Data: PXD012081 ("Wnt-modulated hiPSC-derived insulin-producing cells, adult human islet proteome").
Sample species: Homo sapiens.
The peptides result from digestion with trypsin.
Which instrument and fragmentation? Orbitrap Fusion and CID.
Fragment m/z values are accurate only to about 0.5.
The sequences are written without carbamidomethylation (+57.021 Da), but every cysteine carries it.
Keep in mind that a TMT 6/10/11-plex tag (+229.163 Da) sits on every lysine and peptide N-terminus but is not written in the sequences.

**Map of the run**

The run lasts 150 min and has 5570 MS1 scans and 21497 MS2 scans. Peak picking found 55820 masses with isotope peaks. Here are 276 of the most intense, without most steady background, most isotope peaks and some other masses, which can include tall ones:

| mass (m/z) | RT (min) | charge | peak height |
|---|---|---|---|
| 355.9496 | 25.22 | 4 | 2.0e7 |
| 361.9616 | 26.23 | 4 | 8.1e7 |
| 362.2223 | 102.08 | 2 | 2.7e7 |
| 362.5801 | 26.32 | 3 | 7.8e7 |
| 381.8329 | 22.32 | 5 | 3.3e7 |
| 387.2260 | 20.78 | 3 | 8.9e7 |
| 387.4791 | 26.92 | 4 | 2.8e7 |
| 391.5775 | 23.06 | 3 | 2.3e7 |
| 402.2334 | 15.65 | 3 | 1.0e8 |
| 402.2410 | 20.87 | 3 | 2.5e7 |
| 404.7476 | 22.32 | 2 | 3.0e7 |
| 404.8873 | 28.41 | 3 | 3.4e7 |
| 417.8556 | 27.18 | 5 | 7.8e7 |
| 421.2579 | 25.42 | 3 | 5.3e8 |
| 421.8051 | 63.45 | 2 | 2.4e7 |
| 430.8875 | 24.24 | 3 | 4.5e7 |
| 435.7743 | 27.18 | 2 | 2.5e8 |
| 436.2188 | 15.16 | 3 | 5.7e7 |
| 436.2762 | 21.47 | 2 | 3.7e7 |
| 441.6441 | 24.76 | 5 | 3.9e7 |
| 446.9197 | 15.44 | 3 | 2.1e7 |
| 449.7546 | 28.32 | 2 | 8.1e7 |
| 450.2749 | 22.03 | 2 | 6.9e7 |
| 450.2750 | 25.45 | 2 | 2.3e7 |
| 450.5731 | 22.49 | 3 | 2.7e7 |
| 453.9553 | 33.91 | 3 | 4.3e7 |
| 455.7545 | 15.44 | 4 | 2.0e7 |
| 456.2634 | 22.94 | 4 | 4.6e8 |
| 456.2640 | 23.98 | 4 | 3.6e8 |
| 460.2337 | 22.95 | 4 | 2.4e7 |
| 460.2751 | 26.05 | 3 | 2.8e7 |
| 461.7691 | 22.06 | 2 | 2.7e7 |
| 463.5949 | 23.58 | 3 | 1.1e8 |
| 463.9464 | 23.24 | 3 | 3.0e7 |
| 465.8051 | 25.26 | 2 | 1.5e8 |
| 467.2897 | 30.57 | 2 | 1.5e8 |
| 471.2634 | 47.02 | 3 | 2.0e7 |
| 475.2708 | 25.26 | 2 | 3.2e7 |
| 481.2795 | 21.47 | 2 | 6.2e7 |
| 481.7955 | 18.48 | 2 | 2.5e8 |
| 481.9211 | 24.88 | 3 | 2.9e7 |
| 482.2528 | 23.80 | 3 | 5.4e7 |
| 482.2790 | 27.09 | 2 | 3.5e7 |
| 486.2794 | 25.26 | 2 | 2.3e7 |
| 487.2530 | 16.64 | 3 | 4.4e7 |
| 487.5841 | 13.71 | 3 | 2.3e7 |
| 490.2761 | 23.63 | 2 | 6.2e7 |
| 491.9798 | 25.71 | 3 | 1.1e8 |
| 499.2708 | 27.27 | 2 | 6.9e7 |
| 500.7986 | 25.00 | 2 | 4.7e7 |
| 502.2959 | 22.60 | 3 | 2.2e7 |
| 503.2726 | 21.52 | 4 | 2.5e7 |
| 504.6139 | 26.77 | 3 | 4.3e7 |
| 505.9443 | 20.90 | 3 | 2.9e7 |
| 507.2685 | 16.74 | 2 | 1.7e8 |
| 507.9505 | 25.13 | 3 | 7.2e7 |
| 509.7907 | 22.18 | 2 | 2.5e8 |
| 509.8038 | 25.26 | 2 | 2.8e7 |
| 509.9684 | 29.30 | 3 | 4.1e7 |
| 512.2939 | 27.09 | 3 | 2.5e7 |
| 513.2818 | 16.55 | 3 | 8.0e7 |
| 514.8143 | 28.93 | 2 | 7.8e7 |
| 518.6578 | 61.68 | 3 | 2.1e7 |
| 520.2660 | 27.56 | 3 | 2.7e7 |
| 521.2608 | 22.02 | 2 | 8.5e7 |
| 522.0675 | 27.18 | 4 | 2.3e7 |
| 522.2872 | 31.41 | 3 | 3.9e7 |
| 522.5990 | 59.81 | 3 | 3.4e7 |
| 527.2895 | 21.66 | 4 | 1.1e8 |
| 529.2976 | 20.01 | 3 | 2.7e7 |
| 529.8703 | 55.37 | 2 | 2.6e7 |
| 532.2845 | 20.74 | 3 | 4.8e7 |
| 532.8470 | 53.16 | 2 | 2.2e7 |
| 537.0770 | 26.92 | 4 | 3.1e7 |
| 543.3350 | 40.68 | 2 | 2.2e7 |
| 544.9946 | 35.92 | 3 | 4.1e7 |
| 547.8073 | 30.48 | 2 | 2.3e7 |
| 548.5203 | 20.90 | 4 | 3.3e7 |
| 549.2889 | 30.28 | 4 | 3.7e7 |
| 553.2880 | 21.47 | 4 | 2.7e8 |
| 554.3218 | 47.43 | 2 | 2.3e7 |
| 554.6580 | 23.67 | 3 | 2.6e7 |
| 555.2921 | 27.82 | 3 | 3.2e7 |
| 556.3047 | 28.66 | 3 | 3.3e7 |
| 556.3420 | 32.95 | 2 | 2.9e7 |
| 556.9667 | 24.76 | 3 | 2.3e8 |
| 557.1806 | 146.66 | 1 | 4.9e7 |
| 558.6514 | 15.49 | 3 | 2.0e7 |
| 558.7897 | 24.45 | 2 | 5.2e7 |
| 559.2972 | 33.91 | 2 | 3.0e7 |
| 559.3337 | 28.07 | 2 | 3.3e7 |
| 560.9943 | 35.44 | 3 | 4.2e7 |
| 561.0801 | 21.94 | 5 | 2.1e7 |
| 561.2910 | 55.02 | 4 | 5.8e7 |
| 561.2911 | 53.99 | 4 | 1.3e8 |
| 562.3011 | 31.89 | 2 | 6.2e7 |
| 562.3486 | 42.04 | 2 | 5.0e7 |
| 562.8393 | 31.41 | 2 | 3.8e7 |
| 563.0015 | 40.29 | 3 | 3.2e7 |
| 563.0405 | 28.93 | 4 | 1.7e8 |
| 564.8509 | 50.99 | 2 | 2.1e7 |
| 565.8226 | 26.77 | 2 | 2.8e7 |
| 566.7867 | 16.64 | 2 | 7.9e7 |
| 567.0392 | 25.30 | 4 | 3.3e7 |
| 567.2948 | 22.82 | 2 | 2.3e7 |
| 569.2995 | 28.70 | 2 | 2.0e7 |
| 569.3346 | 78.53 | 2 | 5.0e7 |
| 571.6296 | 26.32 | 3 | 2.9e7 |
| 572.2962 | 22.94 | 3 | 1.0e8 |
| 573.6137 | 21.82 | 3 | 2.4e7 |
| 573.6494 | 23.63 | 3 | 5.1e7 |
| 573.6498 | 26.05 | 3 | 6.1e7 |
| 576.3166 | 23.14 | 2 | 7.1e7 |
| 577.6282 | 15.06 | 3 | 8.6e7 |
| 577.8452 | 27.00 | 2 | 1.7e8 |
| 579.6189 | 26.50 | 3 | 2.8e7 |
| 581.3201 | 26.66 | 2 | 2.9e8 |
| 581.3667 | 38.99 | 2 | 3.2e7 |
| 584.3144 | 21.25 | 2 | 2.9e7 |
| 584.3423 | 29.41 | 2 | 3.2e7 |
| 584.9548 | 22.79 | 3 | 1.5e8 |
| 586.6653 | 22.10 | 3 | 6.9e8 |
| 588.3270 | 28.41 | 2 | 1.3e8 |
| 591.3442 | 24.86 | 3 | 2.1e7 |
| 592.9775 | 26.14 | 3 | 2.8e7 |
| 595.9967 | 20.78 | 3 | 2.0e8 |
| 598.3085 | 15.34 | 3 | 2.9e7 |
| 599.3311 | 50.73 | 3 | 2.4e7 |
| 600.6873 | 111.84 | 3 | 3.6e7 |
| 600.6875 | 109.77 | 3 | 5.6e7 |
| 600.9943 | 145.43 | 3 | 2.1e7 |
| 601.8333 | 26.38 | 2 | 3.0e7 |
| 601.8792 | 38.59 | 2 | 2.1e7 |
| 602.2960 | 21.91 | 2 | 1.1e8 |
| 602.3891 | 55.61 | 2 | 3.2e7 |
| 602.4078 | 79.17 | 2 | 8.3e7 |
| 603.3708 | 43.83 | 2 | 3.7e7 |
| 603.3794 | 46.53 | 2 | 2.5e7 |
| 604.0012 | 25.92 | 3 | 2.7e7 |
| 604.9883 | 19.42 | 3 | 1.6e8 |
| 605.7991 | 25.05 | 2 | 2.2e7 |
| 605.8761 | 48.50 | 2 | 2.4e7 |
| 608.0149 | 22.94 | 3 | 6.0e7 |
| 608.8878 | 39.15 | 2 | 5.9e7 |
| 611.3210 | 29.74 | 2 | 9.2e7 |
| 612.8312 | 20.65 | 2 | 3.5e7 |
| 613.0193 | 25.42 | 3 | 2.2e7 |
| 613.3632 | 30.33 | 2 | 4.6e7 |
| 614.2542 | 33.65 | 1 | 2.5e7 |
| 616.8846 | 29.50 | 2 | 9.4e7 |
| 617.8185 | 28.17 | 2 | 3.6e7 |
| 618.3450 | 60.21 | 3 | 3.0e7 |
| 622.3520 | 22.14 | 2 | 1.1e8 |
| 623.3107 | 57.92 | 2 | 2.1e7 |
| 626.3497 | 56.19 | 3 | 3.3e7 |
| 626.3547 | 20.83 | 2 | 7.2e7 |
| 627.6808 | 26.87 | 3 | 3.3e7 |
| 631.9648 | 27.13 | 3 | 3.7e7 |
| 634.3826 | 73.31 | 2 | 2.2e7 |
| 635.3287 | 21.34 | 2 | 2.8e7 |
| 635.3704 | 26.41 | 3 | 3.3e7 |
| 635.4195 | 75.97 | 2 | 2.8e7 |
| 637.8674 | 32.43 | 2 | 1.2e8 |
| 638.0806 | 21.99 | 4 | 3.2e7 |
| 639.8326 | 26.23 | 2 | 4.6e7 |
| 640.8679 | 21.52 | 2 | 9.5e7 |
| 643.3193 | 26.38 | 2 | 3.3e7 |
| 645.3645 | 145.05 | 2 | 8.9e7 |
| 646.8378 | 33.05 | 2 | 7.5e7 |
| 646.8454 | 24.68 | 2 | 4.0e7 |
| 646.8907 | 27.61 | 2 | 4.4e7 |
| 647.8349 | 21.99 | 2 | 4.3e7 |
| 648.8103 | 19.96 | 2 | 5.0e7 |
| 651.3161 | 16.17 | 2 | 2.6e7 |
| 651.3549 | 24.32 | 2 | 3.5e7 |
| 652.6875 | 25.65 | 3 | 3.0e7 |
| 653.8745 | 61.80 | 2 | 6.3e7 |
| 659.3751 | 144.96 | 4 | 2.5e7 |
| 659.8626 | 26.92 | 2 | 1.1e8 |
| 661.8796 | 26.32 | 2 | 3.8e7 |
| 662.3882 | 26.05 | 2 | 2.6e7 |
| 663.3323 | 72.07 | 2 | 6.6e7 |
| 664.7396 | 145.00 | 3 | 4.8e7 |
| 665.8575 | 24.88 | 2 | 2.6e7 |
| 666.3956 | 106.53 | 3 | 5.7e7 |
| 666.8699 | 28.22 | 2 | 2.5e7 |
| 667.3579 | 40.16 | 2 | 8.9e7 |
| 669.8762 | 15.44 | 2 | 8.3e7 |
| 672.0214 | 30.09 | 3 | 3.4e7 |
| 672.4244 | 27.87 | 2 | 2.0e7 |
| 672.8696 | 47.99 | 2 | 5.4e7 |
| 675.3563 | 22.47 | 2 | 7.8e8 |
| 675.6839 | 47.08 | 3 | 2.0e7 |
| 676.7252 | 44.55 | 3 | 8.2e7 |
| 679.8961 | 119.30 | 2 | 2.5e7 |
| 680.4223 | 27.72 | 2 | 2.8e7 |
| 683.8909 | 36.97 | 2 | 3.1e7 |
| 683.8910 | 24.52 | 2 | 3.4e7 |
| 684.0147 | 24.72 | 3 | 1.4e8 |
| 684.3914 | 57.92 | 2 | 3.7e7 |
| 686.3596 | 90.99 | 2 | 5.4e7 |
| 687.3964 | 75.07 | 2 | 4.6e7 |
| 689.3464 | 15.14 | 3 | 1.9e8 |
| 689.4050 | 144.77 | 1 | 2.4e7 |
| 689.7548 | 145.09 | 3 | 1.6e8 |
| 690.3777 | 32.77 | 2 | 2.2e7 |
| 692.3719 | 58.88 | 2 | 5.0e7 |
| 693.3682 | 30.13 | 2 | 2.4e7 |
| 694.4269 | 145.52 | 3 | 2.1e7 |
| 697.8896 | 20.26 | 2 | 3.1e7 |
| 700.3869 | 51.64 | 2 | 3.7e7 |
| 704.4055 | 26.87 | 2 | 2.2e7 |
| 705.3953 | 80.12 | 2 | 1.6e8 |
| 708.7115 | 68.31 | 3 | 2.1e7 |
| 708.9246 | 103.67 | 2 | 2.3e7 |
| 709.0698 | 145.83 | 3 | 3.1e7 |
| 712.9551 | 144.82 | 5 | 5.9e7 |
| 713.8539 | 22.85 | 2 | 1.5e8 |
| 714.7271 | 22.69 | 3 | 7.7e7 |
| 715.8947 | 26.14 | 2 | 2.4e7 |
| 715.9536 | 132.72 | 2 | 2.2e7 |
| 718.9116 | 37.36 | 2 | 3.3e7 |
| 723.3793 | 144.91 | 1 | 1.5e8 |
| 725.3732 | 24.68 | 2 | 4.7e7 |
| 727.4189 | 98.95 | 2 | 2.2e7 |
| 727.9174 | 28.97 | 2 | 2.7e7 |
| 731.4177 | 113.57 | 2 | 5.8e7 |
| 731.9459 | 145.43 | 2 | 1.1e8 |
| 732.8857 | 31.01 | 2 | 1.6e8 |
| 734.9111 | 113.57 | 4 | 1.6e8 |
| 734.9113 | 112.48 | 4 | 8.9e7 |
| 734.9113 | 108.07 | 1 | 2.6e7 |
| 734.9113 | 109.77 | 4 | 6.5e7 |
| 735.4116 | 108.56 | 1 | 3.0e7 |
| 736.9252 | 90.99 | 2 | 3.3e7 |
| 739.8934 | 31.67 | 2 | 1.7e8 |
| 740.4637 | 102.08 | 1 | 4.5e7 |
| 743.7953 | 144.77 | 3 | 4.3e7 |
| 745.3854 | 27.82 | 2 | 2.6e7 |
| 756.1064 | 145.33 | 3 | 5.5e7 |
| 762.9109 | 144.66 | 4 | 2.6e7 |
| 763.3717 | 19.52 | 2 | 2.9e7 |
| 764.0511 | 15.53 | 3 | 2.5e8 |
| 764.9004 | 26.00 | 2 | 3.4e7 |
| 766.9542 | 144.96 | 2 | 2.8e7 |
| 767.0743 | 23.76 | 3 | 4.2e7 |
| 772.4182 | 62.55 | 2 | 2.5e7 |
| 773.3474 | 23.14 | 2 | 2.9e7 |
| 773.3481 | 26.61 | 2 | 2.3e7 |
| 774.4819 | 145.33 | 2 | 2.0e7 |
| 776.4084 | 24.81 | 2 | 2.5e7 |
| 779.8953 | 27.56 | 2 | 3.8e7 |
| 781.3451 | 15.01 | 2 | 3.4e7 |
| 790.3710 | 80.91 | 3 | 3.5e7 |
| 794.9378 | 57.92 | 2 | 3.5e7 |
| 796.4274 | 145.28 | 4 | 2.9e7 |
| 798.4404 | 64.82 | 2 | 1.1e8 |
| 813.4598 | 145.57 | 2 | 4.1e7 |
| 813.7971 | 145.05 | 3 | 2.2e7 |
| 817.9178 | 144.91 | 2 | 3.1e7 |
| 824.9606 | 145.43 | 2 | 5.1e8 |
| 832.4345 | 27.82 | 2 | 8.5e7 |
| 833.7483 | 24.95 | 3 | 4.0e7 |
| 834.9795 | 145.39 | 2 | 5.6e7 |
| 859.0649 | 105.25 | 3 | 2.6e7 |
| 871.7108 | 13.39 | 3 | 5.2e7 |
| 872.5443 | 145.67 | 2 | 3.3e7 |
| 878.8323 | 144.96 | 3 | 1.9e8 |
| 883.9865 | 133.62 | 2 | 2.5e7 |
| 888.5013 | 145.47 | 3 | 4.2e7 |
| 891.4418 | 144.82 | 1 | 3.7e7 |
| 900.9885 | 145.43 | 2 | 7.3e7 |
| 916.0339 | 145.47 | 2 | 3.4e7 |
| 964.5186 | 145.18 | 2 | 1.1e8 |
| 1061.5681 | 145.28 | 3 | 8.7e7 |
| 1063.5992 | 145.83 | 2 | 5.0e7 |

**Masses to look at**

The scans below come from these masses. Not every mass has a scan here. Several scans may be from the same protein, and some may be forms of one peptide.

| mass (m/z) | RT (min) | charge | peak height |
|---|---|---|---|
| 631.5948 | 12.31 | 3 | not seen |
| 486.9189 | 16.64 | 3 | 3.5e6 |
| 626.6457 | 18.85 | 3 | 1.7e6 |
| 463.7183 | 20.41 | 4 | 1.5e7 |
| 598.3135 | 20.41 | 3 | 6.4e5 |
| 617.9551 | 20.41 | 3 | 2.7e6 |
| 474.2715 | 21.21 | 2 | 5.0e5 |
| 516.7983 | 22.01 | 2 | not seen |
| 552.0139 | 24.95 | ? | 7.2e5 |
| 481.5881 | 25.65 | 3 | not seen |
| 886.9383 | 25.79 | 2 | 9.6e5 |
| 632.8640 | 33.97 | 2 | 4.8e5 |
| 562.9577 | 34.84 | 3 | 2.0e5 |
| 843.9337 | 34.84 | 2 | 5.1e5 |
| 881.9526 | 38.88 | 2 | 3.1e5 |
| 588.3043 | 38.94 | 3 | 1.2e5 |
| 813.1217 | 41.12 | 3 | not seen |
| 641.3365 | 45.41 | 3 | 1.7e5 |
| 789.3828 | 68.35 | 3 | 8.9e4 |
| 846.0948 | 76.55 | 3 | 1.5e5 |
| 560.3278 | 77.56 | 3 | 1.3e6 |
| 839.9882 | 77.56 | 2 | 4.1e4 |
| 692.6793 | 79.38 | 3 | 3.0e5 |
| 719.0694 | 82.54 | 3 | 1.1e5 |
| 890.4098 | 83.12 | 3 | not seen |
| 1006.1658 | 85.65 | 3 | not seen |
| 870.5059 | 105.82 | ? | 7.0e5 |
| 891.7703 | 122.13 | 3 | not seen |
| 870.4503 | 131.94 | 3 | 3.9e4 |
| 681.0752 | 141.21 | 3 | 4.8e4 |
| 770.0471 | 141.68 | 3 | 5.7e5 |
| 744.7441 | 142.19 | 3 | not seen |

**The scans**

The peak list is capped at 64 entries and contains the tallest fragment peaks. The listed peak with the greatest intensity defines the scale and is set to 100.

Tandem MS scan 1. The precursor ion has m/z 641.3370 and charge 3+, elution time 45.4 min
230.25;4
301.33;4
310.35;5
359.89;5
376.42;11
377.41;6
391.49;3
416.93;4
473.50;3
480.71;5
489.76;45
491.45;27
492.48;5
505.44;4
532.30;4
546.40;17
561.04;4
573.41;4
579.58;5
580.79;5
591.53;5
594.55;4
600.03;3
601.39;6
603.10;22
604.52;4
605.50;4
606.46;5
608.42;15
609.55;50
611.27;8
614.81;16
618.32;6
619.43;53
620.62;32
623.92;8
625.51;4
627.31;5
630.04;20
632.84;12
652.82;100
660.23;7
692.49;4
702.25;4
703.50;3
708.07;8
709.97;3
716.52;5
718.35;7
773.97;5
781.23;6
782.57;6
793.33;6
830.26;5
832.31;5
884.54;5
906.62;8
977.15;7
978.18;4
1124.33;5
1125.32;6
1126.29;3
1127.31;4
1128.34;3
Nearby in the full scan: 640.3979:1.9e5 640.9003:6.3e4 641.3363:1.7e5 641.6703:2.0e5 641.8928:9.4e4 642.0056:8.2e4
Ion assignments: 376.42 y1, 491.45 y2, 619.43 y3, 718.35 y4, 611.27 y8++, 782.57 y11++, 573.41 b3, 603.10 b8++, 652.82 b9++, 716.52 b10++, 601.39 y3-H2O, 492.48 y2 M+1
Likeliest peptide: EVDEQM[Oxidation]LNVQN[Deamidated]K
Est. probability: 0.98
Alternative assignments: none close
Protein: Tubulin beta-4B chain (TUBB4B, P68371) (or a close relative)

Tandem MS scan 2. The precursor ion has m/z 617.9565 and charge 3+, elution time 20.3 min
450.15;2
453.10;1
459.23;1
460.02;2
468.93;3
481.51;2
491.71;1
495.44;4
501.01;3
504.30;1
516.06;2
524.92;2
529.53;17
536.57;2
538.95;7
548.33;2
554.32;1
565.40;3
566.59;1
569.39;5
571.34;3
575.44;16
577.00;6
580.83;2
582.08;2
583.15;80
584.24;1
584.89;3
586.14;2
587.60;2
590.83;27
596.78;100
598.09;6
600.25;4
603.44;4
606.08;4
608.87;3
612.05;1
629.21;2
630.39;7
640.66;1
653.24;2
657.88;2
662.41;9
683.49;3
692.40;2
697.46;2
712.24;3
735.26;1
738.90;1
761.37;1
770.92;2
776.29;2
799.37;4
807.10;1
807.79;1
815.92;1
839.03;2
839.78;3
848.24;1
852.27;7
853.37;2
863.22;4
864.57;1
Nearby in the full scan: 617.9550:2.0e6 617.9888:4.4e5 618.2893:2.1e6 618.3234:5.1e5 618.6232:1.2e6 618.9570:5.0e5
Ion assignments: 629.21 y5, 863.22 y7, 662.41 y10++, 692.40 b4, 852.27 b5, 529.53 b7-H2O++ or b3, 853.37 b5 M+1
Likeliest peptide: ALDYCHSM[Oxidation]GIM[Oxidation]HR
Est. probability: 0.99
Alternative assignments: none close
Protein: Casein kinase II subunit alpha (CSNK2A1, P68400) (or a close relative)

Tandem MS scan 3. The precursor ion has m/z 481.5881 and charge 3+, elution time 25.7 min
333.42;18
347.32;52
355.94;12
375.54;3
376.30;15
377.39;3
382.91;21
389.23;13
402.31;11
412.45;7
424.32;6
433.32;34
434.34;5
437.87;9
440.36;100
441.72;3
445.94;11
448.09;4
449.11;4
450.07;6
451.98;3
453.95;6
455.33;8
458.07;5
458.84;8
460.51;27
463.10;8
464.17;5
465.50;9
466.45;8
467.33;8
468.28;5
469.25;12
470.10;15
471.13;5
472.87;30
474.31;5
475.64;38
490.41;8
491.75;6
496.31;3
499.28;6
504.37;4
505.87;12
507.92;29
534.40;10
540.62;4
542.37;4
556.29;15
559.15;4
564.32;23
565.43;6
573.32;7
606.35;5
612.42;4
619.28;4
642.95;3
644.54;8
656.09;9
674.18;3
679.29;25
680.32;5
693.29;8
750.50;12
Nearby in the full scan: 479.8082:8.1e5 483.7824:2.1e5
Ion assignments: 376.30 y1, 433.32 y2, 564.32 y3, 679.29 y4, 750.50 y5, 556.29 b2, 693.29 b3, 347.32 b3++, 382.91 b4++, 440.36 b5++, 505.87 b6++, 534.40 b7++, 475.64 parent-H2O+++, 377.39 y1 M+1, 434.34 y2 M+1, 565.43 y3 M+1, 680.32 y4 M+1
Likeliest peptide: YYHADMGK
Est. probability: 0.99
Alternative assignments: none close
Protein: VPS10 domain-containing receptor SorCS2 (SORCS2, Q96PQ0)

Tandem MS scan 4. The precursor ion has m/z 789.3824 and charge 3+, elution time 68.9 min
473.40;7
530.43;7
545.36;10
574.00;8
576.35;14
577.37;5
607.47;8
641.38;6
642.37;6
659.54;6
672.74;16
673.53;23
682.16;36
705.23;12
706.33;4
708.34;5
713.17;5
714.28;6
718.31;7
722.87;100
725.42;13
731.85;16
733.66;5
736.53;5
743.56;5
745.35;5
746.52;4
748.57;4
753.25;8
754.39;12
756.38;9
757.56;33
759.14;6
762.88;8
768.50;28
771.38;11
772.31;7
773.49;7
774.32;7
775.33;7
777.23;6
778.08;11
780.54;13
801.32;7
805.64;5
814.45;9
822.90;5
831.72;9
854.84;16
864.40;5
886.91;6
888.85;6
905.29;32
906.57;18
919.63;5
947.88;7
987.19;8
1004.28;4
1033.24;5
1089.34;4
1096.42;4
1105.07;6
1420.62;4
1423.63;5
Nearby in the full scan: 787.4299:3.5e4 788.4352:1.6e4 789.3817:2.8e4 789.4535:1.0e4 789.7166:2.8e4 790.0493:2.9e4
Ion assignments: 576.35 y4, 705.23 y5, 905.29 y7, 545.36 b3, 673.53 b4, 682.16 b10++, 831.72 b13++, 672.74 b10-H2O++, 577.37 y4 M+1, 706.33 y5 M+1
Likeliest peptide: DLSQQCQGDTVISECLQR
Est. probability: 0.99
Alternative assignments: none close
Protein: Arf-GAP with coiled-coil, ANK repeat and PH domain-containing protein 3 (ACAP3, Q96P50)

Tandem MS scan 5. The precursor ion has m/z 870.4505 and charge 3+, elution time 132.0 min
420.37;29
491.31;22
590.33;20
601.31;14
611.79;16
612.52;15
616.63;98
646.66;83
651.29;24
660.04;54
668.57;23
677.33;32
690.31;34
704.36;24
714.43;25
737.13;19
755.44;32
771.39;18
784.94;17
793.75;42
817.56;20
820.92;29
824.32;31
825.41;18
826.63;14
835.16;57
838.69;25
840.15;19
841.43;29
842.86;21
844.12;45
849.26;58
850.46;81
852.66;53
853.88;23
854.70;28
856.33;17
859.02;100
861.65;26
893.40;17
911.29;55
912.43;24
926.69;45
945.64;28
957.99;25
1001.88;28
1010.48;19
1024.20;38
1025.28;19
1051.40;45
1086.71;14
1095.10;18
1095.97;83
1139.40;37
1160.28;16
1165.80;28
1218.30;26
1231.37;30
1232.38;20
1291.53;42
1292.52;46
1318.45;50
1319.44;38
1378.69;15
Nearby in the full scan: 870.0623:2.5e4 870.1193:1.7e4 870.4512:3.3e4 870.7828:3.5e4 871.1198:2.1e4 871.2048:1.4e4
Ion assignments: 677.33 y7, 824.32 y8, 911.29 y9, 1291.53 y13, 646.66 y13++, 1378.69 y14, 690.31 y14++, 601.31 b4, 771.39 b6, 1160.28 b10, 1231.37 b11, 1318.45 b12, 660.04 b12++, 793.75 b15++, 893.40 b17++, 1010.48 b19++, 1095.97 b21++, 1139.40 b22++, 1218.30 b24++, 957.99 b18-H2O++, 825.41 y8 M+1, 912.43 y9 M+1, 1232.38 b11 M+1, 1319.44 b12 M+1
Likeliest peptide: AGDQLGSSSQASPGLLSFSVASASR
Est. probability: 0.99
Alternative assignments: none close
Protein: WD repeat-containing protein 81 (WDR81, Q562E7)

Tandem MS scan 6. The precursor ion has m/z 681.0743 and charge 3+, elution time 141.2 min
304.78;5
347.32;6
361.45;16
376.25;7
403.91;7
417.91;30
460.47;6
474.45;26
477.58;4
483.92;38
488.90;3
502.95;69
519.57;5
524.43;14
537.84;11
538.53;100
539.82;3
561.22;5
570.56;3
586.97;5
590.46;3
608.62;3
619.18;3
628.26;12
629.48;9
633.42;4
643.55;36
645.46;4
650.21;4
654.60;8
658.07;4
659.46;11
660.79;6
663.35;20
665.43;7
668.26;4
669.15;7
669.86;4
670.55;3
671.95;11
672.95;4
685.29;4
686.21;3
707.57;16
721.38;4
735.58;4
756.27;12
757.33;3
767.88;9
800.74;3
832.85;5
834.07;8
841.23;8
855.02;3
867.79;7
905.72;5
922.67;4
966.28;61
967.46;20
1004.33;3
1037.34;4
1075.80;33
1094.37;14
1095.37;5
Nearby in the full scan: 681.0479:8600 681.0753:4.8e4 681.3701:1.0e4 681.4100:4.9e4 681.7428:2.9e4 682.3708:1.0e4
Ion assignments: 628.26 y6, 685.29 y7, 756.27 y8, 966.28 y10, 483.92 y10++, 1037.34 y11, 1094.37 y12, 660.79 y14++, 721.38 b5, 361.45 b5++, 417.91 b6++, 502.95 b8++, 1075.80 b9, 538.53 b9++, 586.97 b10++, 643.55 b11++, 707.57 b13++, 834.07 b16++, 668.26 y7-NH3, 474.45 b7++ or y4, 757.33 y8 M+1, 967.46 y10 M+1, 1095.37 y12 M+1
Likeliest peptide: LAHGLLLGAPLAGPGVEAR
Est. probability: 0.99
Alternative assignments: none close
Protein: Zinc finger protein ZFPM1 (ZFPM1, Q8IX07)

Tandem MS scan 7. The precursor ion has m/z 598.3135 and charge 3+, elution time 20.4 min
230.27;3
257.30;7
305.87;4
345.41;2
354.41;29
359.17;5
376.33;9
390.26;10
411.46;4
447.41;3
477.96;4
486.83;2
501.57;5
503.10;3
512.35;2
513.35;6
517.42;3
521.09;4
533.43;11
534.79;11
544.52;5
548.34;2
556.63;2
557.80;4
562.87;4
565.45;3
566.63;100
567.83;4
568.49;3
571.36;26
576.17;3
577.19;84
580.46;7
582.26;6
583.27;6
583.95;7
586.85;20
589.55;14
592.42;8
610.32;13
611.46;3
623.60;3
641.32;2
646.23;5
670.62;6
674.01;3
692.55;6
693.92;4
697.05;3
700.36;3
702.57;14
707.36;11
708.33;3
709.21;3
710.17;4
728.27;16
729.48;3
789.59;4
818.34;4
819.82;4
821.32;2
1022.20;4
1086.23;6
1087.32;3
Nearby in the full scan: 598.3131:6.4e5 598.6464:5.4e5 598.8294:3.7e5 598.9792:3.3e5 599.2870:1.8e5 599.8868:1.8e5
Ion assignments: 376.33 y1, 513.35 y2, 610.32 y3, 707.36 y4, 354.41 y4++, 821.32 y5, 533.43 y7++, 577.19 y8++, 702.57 y11++, 390.26 b1, 641.32 b4, 728.27 b5, 534.79 b8-H2O++, 611.46 y3 M+1, 708.33 y4 M+1
Likeliest peptide: CPPGSPM[Oxidation]NPPHK
Est. probability: 0.99
Alternative assignments: none close
Protein: Endothelin-converting enzyme 1 (ECE1, P42892)

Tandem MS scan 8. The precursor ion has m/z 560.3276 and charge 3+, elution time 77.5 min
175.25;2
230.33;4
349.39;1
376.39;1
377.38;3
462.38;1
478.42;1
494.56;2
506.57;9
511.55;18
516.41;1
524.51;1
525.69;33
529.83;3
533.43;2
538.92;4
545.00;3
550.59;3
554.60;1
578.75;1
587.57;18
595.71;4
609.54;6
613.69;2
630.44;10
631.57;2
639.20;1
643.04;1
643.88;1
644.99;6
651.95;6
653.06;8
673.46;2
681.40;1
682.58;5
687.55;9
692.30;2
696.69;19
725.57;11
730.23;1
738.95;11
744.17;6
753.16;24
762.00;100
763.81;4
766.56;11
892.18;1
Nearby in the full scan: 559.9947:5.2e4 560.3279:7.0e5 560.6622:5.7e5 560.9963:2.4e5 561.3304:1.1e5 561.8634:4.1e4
Ion assignments: 175.25 y1, 533.43 y5, 630.44 y6, 494.56 y7++, 587.57 y8++, 651.95 y9++, 377.38 b1, 506.57 b2, 525.69 b4++, 609.54 b6++, 653.06 b7++, 696.69 b8++, 753.16 b9++, 687.55 b8-H2O++, 744.17 b9-H2O++, 631.57 y6 M+1
Likeliest peptide: FEWKPASSLR
Est. probability: 0.99
Alternative assignments: none close
Protein: Phosphatidylserine synthase 2 (PTDSS2, Q9BVG9)

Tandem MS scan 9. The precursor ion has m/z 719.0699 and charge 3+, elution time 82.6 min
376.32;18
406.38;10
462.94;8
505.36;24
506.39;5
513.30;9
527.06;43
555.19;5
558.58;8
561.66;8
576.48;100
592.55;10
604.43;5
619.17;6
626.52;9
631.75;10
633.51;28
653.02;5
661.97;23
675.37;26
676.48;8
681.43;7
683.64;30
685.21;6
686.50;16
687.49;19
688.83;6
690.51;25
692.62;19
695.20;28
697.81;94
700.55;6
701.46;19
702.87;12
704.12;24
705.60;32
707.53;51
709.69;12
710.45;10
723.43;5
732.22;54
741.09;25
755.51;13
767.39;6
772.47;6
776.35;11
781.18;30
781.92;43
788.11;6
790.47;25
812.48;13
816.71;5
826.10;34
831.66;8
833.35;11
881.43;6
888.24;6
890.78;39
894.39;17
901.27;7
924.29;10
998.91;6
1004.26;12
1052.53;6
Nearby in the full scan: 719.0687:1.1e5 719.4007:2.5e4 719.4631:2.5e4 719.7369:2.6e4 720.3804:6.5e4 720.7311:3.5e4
Ion assignments: 376.32 y1, 505.36 y2, 675.37 y4, 776.35 y5, 833.35 y6, 619.17 y15+++, 406.38 b5++, 462.94 b6++, 1052.53 b7, 527.06 b7++, 633.51 b9++, 661.97 b10++, 690.51 b11++, 741.09 b12++, 790.47 b13++, 826.10 b14++, 653.02 b10-H2O++, 681.43 b11-H2O++, 732.22 b12-H2O++, 576.48 y3 or b8++, 890.78 b15++ or y7, 506.39 y2 M+1, 676.48 y4 M+1
Likeliest peptide: AHLMEIQVNGGTVAEK
Est. probability: 0.99
Alternative assignments: none close
Protein: Large ribosomal subunit protein uL3 (RPL3, P39023)

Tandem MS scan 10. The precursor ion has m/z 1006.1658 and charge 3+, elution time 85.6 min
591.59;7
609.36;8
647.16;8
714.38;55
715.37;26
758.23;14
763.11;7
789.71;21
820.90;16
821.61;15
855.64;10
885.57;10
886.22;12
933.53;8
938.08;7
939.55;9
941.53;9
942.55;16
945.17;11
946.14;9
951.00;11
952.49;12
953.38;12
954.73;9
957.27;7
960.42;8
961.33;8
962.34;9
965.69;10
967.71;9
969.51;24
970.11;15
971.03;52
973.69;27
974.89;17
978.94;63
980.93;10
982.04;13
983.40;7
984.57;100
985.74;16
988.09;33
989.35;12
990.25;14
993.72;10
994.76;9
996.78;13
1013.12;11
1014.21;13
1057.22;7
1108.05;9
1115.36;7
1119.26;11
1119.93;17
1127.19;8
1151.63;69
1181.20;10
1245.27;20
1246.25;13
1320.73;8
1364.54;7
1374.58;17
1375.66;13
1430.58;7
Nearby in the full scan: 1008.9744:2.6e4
Ion assignments: 714.38 y4, 1374.58 y10, 886.22 y14++, 954.73 y15++, 821.61 b13++, 945.17 b15++, 1151.63 b19++, 961.33 b7-H2O, 962.34 b7-NH3, 1375.66 y10 M+1
Likeliest peptide: M[Oxidation]CLSANGEHPSLVSCNPSDPLQK via the M+1 peak
Est. probability: 0.65
Alternative assignments: none close
Protein: Polypeptide N-acetylgalactosaminyltransferase 3 (GALNT3, Q14435), if the peptide is right

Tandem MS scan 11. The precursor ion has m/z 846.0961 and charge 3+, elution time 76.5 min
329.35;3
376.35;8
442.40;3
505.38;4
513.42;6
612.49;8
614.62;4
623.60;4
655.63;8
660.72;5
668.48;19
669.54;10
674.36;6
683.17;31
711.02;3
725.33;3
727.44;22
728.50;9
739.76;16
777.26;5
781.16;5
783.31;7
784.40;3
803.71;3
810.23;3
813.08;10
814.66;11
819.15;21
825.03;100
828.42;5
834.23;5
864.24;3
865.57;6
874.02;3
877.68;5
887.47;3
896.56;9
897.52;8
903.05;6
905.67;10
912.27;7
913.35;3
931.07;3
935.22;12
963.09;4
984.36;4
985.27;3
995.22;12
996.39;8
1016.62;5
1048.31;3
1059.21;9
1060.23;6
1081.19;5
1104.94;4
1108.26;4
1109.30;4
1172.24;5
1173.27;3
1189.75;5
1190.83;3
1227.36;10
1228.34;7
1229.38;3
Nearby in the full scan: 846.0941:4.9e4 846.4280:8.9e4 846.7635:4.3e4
Ion assignments: 376.35 y1, 505.38 y2, 668.48 y3, 783.31 y4, 1059.21 y6, 655.63 y8++, 905.67 y12++, 963.09 y13++, 329.35 b1, 442.40 b2, 513.42 b3, 612.49 b4, 727.44 b5, 683.17 b10++, 739.76 b11++, 813.08 b12++, 935.22 b14++, 1016.62 b15++, 1081.19 b16++, 896.56 y12-H2O++, 669.54 y3 M+1, 728.50 b5 M+1, 784.40 y4 M+1, 1060.23 y6 M+1
Likeliest peptide: VLAVN[Deamidated]QENEHLM[Oxidation]EDYEK
Est. probability: 0.95
Alternative assignments: none close
Protein: Alpha-actinin-4 (ACTN4, O43707)

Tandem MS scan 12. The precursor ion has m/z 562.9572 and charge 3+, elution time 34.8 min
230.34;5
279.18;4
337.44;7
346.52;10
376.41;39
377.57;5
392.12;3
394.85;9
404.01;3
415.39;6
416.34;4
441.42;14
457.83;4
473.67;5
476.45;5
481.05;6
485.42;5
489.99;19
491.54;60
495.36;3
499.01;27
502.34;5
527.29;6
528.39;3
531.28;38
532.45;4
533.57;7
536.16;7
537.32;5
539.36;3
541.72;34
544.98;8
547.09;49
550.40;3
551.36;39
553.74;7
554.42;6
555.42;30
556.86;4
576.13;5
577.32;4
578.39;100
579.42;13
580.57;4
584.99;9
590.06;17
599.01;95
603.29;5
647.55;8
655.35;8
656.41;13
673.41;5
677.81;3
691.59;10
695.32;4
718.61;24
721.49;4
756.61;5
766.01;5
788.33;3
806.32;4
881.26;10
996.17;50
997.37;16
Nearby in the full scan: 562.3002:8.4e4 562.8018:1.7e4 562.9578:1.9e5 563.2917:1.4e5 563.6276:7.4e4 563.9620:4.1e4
Ion assignments: 376.41 y1, 491.54 y2, 578.39 y3, 691.59 y4, 346.52 y4++, 404.01 y5++, 415.39 b2, 502.34 b3, 718.61 b5, 441.42 b6++, 499.01 b7++, 555.42 b8++, 599.01 b9++, 656.41 b10++, 394.85 y5-H2O++, 489.99 b7-H2O++, 590.06 b9-H2O++, 647.55 b10-H2O++, 377.57 y1 M+1, 579.42 y3 M+1
Likeliest peptide: NASTDYDLSDK
Est. probability: 0.99
Alternative assignments: none close
Protein: Large ribosomal subunit protein uL3 (RPL3, P39023)

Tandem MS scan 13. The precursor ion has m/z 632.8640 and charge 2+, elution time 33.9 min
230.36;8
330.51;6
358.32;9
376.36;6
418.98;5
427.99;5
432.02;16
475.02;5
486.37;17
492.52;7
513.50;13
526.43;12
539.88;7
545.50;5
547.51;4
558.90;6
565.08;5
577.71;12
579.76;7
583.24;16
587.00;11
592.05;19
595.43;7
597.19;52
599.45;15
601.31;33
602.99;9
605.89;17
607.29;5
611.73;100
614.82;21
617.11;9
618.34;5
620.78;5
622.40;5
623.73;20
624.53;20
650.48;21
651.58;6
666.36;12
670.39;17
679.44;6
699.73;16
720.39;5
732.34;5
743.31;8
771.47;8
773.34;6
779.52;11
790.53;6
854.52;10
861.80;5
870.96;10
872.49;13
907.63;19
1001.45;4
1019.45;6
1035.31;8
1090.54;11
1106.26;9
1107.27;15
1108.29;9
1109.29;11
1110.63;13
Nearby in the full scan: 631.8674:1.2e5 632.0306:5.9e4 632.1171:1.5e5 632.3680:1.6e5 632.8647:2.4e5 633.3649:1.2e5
Ion assignments: 595.43 y5, 666.36 y6, 779.52 y7, 907.63 y8, 358.32 b1, 486.37 b2, 599.45 b3, 670.39 b4, 771.47 b5, 872.49 b6, 1019.45 b7, 1090.54 b8, 854.52 b6-H2O, 1001.45 b7-H2O, 623.73 parent-H2O++
Likeliest peptide: QQIATTFAR
Est. probability: 0.99
Alternative assignments: none close
Protein: Mitofusin-1 (MFN1, Q8IWA4)

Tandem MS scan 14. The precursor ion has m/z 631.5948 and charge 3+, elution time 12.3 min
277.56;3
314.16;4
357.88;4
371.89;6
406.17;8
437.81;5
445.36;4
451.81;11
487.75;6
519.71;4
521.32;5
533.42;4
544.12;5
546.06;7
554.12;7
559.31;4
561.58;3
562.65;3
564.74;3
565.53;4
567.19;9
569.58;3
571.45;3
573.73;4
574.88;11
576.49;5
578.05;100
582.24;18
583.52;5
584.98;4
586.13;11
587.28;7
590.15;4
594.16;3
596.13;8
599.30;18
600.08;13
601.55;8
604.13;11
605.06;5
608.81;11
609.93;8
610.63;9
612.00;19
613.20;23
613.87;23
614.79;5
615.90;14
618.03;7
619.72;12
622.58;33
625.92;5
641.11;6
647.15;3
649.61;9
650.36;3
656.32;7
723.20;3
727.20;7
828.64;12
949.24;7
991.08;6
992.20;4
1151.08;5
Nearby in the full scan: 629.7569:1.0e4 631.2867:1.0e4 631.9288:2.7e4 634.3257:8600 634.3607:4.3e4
Ion assignments: 612.00 y4, 727.20 y5, 656.32 y9++, 445.36 b2, 582.24 b3, 451.81 b5++, 594.16 y4-H2O, 567.19 y8-H2O++, 574.88 b7-H2O++
Likeliest peptide: NTHCCYTDYCNR
Est. probability: 0.99
Alternative assignments: none close
Protein: Activin receptor type-1B (ACVR1B, P36896)

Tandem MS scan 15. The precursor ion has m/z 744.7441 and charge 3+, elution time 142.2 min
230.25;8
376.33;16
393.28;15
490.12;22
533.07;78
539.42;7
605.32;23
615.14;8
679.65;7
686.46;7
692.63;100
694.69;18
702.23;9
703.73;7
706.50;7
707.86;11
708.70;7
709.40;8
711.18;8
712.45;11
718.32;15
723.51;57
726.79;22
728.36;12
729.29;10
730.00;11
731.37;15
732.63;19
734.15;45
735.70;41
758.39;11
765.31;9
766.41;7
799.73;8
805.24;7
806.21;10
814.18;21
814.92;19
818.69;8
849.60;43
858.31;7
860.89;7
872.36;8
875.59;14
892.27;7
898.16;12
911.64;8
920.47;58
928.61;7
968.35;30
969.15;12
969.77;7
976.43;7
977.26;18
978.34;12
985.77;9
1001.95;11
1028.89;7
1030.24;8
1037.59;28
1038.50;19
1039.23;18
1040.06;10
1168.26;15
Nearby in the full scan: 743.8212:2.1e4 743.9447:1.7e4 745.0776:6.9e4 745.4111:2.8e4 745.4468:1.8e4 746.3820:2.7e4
Ion assignments: 376.33 y1, 533.07 y5++, 692.63 y8++, 814.92 y10++, 872.36 y11++, 920.47 y12++, 393.28 b1, 490.12 b2, 605.32 b3, 734.15 b4, 849.60 b5, 911.64 y12-H2O++
Likeliest peptide: YPDEN[Deamidated]GFDAFLKK
Est. probability: 0.98
Alternative assignments: none close
Protein: Nardilysin (NRDC, O43847)

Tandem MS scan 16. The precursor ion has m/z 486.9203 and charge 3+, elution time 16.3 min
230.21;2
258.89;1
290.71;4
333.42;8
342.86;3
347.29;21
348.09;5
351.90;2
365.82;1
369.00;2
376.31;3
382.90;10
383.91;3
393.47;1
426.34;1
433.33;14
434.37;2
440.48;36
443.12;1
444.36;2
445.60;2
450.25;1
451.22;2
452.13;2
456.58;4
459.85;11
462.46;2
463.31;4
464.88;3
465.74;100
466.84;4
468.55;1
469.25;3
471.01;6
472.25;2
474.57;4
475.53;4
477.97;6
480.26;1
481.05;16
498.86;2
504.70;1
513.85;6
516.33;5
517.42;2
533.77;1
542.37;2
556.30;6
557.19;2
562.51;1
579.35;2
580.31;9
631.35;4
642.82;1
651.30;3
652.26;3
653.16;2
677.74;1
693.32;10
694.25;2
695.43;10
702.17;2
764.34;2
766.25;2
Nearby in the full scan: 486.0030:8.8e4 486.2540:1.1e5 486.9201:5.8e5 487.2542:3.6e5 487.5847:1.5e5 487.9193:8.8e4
Relative to scan 3, the neutral mass is about 16.00 Da heavier. Shared peaks include that scan's b2, b3, b3++, b4++, b5++, y1 and y2. Shifted by that mass, divided by the ion's charge: that scan's b6++ to 513.85, b7++ to 542.37, y3 to 580.31, y4 to 695.43.
Ion assignments: 376.31 y1, 433.33 y2, 580.31 y3, 290.71 y3++, 695.43 y4, 556.30 b2, 693.32 b3, 347.29 b3++, 382.90 b4++, 440.48 b5++, 513.85 b6++, 542.37 b7++, 481.05 parent-H2O+++, 434.37 y2 M+1, 557.19 b2 M+1, 694.25 b3 M+1
Likeliest peptide: YYHADM[Oxidation]GK
Est. probability: 0.99
Alternative assignments: none close
Protein: VPS10 domain-containing receptor SorCS2 (SORCS2, Q96PQ0)

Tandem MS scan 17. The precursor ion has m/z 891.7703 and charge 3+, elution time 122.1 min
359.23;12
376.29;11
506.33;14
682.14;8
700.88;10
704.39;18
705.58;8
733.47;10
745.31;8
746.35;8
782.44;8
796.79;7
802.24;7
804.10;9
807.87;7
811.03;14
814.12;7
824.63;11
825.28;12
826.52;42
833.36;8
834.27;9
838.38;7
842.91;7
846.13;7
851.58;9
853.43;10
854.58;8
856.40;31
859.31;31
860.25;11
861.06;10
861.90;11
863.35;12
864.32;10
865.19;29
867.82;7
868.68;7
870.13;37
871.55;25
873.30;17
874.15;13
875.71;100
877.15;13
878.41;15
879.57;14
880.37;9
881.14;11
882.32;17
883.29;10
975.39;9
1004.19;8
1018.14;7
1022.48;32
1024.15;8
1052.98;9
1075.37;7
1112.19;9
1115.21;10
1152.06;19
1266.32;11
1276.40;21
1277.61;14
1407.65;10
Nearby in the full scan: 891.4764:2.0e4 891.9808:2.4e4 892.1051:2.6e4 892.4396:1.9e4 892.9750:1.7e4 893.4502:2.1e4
Ion assignments: 1407.65 y15, 704.39 y15++, 826.52 y17++, 875.71 b7, 1022.48 b8, 782.44 b13++, 811.03 b14++, 859.31 b15++, 1052.98 b19++, 1152.06 b22++
Likeliest peptide: DSPSSTAFPFPEAGPGEEAAGAPVR
Est. probability: 0.60
Alternative assignments: none close
Protein: Formin-2 (FMN2, Q9NZ56), if the peptide is right

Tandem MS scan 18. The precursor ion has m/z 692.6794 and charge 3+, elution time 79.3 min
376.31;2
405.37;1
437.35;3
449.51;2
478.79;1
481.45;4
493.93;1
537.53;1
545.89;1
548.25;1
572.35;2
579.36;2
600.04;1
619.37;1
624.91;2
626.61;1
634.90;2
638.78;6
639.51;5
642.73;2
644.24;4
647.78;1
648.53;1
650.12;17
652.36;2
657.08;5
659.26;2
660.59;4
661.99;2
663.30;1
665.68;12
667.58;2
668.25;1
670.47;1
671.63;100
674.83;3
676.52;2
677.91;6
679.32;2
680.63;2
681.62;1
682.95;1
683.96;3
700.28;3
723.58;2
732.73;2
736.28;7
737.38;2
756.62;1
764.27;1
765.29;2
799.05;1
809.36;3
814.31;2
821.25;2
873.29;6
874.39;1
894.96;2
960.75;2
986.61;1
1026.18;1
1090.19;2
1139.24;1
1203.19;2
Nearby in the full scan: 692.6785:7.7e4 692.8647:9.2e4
Ion assignments: 679.32 y5, 736.28 y6, 873.29 y7, 437.35 y7++, 809.36 y13++, 572.35 b4, 700.28 b5, 737.38 y6 M+1, 874.39 y7 M+1
Likeliest peptide: DGGLQNM[Oxidation]ELHGMIM[Oxidation]LR
Est. probability: 0.85
Alternative assignments: none close
Protein: Coatomer subunit delta (ARCN1, P48444)

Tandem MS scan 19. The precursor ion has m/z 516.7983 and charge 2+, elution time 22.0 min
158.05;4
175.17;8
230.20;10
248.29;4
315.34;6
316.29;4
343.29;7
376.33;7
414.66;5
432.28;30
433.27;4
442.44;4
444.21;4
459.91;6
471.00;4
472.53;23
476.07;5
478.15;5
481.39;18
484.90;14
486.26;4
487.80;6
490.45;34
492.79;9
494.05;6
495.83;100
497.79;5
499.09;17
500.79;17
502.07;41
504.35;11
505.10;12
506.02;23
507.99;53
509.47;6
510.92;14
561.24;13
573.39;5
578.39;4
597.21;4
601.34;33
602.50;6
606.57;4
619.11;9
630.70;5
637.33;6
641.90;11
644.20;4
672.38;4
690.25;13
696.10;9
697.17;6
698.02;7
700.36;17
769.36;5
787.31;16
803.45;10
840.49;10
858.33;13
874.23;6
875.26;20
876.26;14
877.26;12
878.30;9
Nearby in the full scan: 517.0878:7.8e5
Ion assignments: 175.17 y1, 432.28 y4, 561.24 y5, 690.25 y6, 343.29 b1, 601.34 b3, 700.36 b4, 787.31 b5, 858.33 b6, 158.05 y1-NH3, 769.36 b5-H2O, 840.49 b6-H2O, 444.21 a2, 573.39 a3, 507.99 parent-H2O++, 433.27 y4 M+1, 602.50 b3 M+1
Likeliest peptide: IEEVSAR
Est. probability: 0.99
Alternative assignments: none close
Protein: DNA ligase 1 (LIG1, P18858)

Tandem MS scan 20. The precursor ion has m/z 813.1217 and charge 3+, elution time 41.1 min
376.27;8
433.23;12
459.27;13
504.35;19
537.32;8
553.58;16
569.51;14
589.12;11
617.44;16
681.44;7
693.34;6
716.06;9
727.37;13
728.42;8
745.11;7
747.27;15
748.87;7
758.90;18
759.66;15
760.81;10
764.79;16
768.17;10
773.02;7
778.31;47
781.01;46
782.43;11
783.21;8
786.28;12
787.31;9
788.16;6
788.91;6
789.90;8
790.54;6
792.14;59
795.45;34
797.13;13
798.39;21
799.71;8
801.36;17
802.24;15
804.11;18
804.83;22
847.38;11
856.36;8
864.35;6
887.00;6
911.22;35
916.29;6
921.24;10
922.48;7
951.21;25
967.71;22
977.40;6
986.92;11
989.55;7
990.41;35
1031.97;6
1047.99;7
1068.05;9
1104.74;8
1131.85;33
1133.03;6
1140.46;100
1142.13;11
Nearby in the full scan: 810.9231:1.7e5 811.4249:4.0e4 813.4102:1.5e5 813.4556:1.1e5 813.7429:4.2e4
Ion assignments: 376.27 y1, 504.35 y3, 617.44 y4, 856.36 y14++, 864.35 b5, 553.58 b7++, 589.12 b8++, 681.44 b10++, 789.90 b12++, 911.22 b14++, 967.71 b15++, 781.01 b12-H2O++, 727.37 b4 or y5-H2O
Likeliest peptide: REIVHIQAGQCGNQIGAK
Est. probability: 0.50
Alternative assignments: REIVHLQAGQCGNQIGAK (confidence 0.45)
Protein: Tubulin beta-4B chain (TUBB4B, P68371) (or a close relative)

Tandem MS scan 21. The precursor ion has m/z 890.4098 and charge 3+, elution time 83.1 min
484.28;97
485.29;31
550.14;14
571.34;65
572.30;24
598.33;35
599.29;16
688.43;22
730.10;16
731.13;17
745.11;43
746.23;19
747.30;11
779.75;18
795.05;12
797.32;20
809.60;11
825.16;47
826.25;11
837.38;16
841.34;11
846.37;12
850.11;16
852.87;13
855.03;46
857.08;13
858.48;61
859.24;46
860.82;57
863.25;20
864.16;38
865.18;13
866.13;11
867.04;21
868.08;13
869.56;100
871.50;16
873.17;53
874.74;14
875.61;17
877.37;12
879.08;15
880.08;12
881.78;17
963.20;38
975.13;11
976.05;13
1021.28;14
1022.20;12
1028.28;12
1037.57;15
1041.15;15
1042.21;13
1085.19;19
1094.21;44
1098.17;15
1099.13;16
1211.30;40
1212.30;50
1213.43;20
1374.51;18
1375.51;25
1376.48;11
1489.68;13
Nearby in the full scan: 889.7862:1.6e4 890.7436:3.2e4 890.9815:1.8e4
Ion assignments: 484.28 y4, 598.33 y5, 858.48 y7, 1021.28 y8, 730.10 y11++, 571.34 b3, 797.32 b5, 1374.51 b10, 825.16 b12++, 963.20 b14++, 841.34 y7-NH3, 745.11 b11++ or y6, 485.29 y4 M+1, 572.30 b3 M+1, 599.29 y5 M+1
Likeliest peptide: NVQPEDEGIYNCYIM[Oxidation]NPPDR
Est. probability: 0.99
Alternative assignments: none close
Protein: Sodium channel regulatory subunit beta-2 (SCN2B, O60939)

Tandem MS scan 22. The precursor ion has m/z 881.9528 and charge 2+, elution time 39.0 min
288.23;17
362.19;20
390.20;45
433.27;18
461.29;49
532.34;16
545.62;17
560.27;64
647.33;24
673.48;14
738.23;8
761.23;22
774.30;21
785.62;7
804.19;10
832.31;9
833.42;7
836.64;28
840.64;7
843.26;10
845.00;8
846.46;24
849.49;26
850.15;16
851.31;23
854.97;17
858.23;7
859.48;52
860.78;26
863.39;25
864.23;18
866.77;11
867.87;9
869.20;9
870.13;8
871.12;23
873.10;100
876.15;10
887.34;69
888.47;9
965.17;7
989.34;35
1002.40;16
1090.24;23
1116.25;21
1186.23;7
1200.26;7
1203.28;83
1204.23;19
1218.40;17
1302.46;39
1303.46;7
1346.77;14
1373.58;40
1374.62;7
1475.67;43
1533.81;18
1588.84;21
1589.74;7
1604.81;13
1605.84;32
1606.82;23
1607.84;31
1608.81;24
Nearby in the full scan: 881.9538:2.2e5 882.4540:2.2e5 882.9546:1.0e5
Ion assignments: 288.23 y2, 673.48 y5, 774.30 y6, 887.34 y7, 1002.40 y8, 1116.25 y9, 1203.28 y10, 1302.46 y11, 1373.58 y12, 390.20 b1, 461.29 b2, 560.27 b3, 647.33 b4, 761.23 b5, 876.15 b6, 989.34 b7, 1090.24 b8, 1218.40 b9, 1346.77 b10, 1475.67 b11, 1588.84 b12, 858.23 b6-H2O, 1200.26 b9-H2O, 362.19 a1, 433.27 a2, 532.34 a3, 873.10 parent-H2O++, 888.47 y7 M+1, 1204.23 y10 M+1, 1303.46 y11 M+1, 1374.62 y12 M+1, 1589.74 b12 M+1
Likeliest peptide: CAVSNDLTQQEIR
Est. probability: 0.99
Alternative assignments: none close
Protein: Kinase suppressor of Ras 1 (KSR1, Q8IVT5)

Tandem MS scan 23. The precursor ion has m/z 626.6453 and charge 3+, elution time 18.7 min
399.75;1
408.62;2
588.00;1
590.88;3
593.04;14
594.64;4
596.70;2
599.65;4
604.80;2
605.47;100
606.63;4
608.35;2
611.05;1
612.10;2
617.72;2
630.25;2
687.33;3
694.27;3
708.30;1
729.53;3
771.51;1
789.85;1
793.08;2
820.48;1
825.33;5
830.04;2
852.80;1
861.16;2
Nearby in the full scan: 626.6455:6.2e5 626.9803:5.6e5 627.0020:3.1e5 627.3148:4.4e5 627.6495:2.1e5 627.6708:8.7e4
Ion assignments: 593.04 y10++, 694.27 b4
Likeliest peptide: TM[Oxidation]TDVVGNPEEERR
Est. probability: 0.90
Alternative assignments: none close
Protein: SWI/SNF-related matrix-associated actin-dependent regulator of chromatin subfamily D member 1 (SMARCD1, Q96GM5)

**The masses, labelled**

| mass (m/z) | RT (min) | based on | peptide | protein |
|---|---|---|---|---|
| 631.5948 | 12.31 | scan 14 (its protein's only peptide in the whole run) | NTHCCYTDYCNR | ACVR1B (rests on one peptide) |
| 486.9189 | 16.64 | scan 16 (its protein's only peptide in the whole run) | YYHADM[Oxidation]GK | SORCS2 (rests on one peptide) |
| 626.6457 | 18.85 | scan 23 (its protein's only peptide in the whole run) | TM[Oxidation]TDVVGNPEEERR | SMARCD1 (rests on one peptide) |
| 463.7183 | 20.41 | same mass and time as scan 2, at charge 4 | ALDYCHSM[Oxidation]GIM[Oxidation]HR | CSNK2A1 (or a close relative) |
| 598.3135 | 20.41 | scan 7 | CPPGSPM[Oxidation]NPPHK | ECE1 |
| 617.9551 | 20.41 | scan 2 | ALDYCHSM[Oxidation]GIM[Oxidation]HR | CSNK2A1 (or a close relative) |
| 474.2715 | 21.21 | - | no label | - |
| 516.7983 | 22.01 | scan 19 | IEEVSAR | LIG1 |
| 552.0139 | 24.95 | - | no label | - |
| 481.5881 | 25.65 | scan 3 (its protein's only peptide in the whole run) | YYHADMGK | SORCS2 (rests on one peptide) |
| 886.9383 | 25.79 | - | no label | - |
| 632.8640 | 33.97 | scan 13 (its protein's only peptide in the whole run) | QQIATTFAR | MFN1 (rests on one peptide) |
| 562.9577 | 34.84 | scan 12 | NASTDYDLSDK | RPL3 |
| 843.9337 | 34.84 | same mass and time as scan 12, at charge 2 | NASTDYDLSDK | RPL3 |
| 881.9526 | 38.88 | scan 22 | CAVSNDLTQQEIR | KSR1 |
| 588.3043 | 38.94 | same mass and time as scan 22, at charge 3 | CAVSNDLTQQEIR | KSR1 |
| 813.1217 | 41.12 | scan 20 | REIVHIQAGQCGNQIGAK (I or L uncertain) | TUBB4B (or a close relative) |
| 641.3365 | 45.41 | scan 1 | EVDEQM[Oxidation]LNVQN[Deamidated]K | TUBB4B (or a close relative) |
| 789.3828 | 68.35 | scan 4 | DLSQQCQGDTVISECLQR | ACAP3 |
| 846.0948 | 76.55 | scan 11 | VLAVN[Deamidated]QENEHLM[Oxidation]EDYEK | ACTN4 |
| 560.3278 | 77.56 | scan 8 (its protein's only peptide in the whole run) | FEWKPASSLR | PTDSS2 (rests on one peptide) |
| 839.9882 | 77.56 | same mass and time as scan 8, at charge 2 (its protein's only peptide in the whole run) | FEWKPASSLR | PTDSS2 (rests on one peptide) |
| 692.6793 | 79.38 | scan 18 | DGGLQNM[Oxidation]ELHGMIM[Oxidation]LR | ARCN1 |
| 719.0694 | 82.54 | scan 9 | AHLMEIQVNGGTVAEK | RPL3 |
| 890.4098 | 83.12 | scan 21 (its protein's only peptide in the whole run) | NVQPEDEGIYNCYIM[Oxidation]NPPDR | SCN2B (rests on one peptide) |
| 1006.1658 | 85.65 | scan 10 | M[Oxidation]CLSANGEHPSLVSCNPSDPLQK via the M+1 peak (uncertain) | GALNT3, if the peptide is right |
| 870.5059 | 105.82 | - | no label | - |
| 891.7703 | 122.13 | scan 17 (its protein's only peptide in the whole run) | DSPSSTAFPFPEAGPGEEAAGAPVR (uncertain) | FMN2, if the peptide is right (rests on one peptide) |
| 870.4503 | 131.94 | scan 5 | AGDQLGSSSQASPGLLSFSVASASR | WDR81 |
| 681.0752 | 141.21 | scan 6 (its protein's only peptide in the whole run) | LAHGLLLGAPLAGPGVEAR | ZFPM1 (rests on one peptide) |
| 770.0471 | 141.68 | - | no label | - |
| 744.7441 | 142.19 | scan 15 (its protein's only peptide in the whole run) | YPDEN[Deamidated]GFDAFLKK | NRDC (rests on one peptide) |

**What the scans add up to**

- Scans 1 and 20: 2 peptides of Tubulin beta-4B chain (TUBB4B, P68371). These scans cover residues 2-19 and 325-336 of its 445 residues. Each could also come from a close relative.
- Scans 9 and 12: 2 peptides of Large ribosomal subunit protein uL3 (RPL3, P39023). These scans cover residues 178-193 and 302-312 of its 403 residues.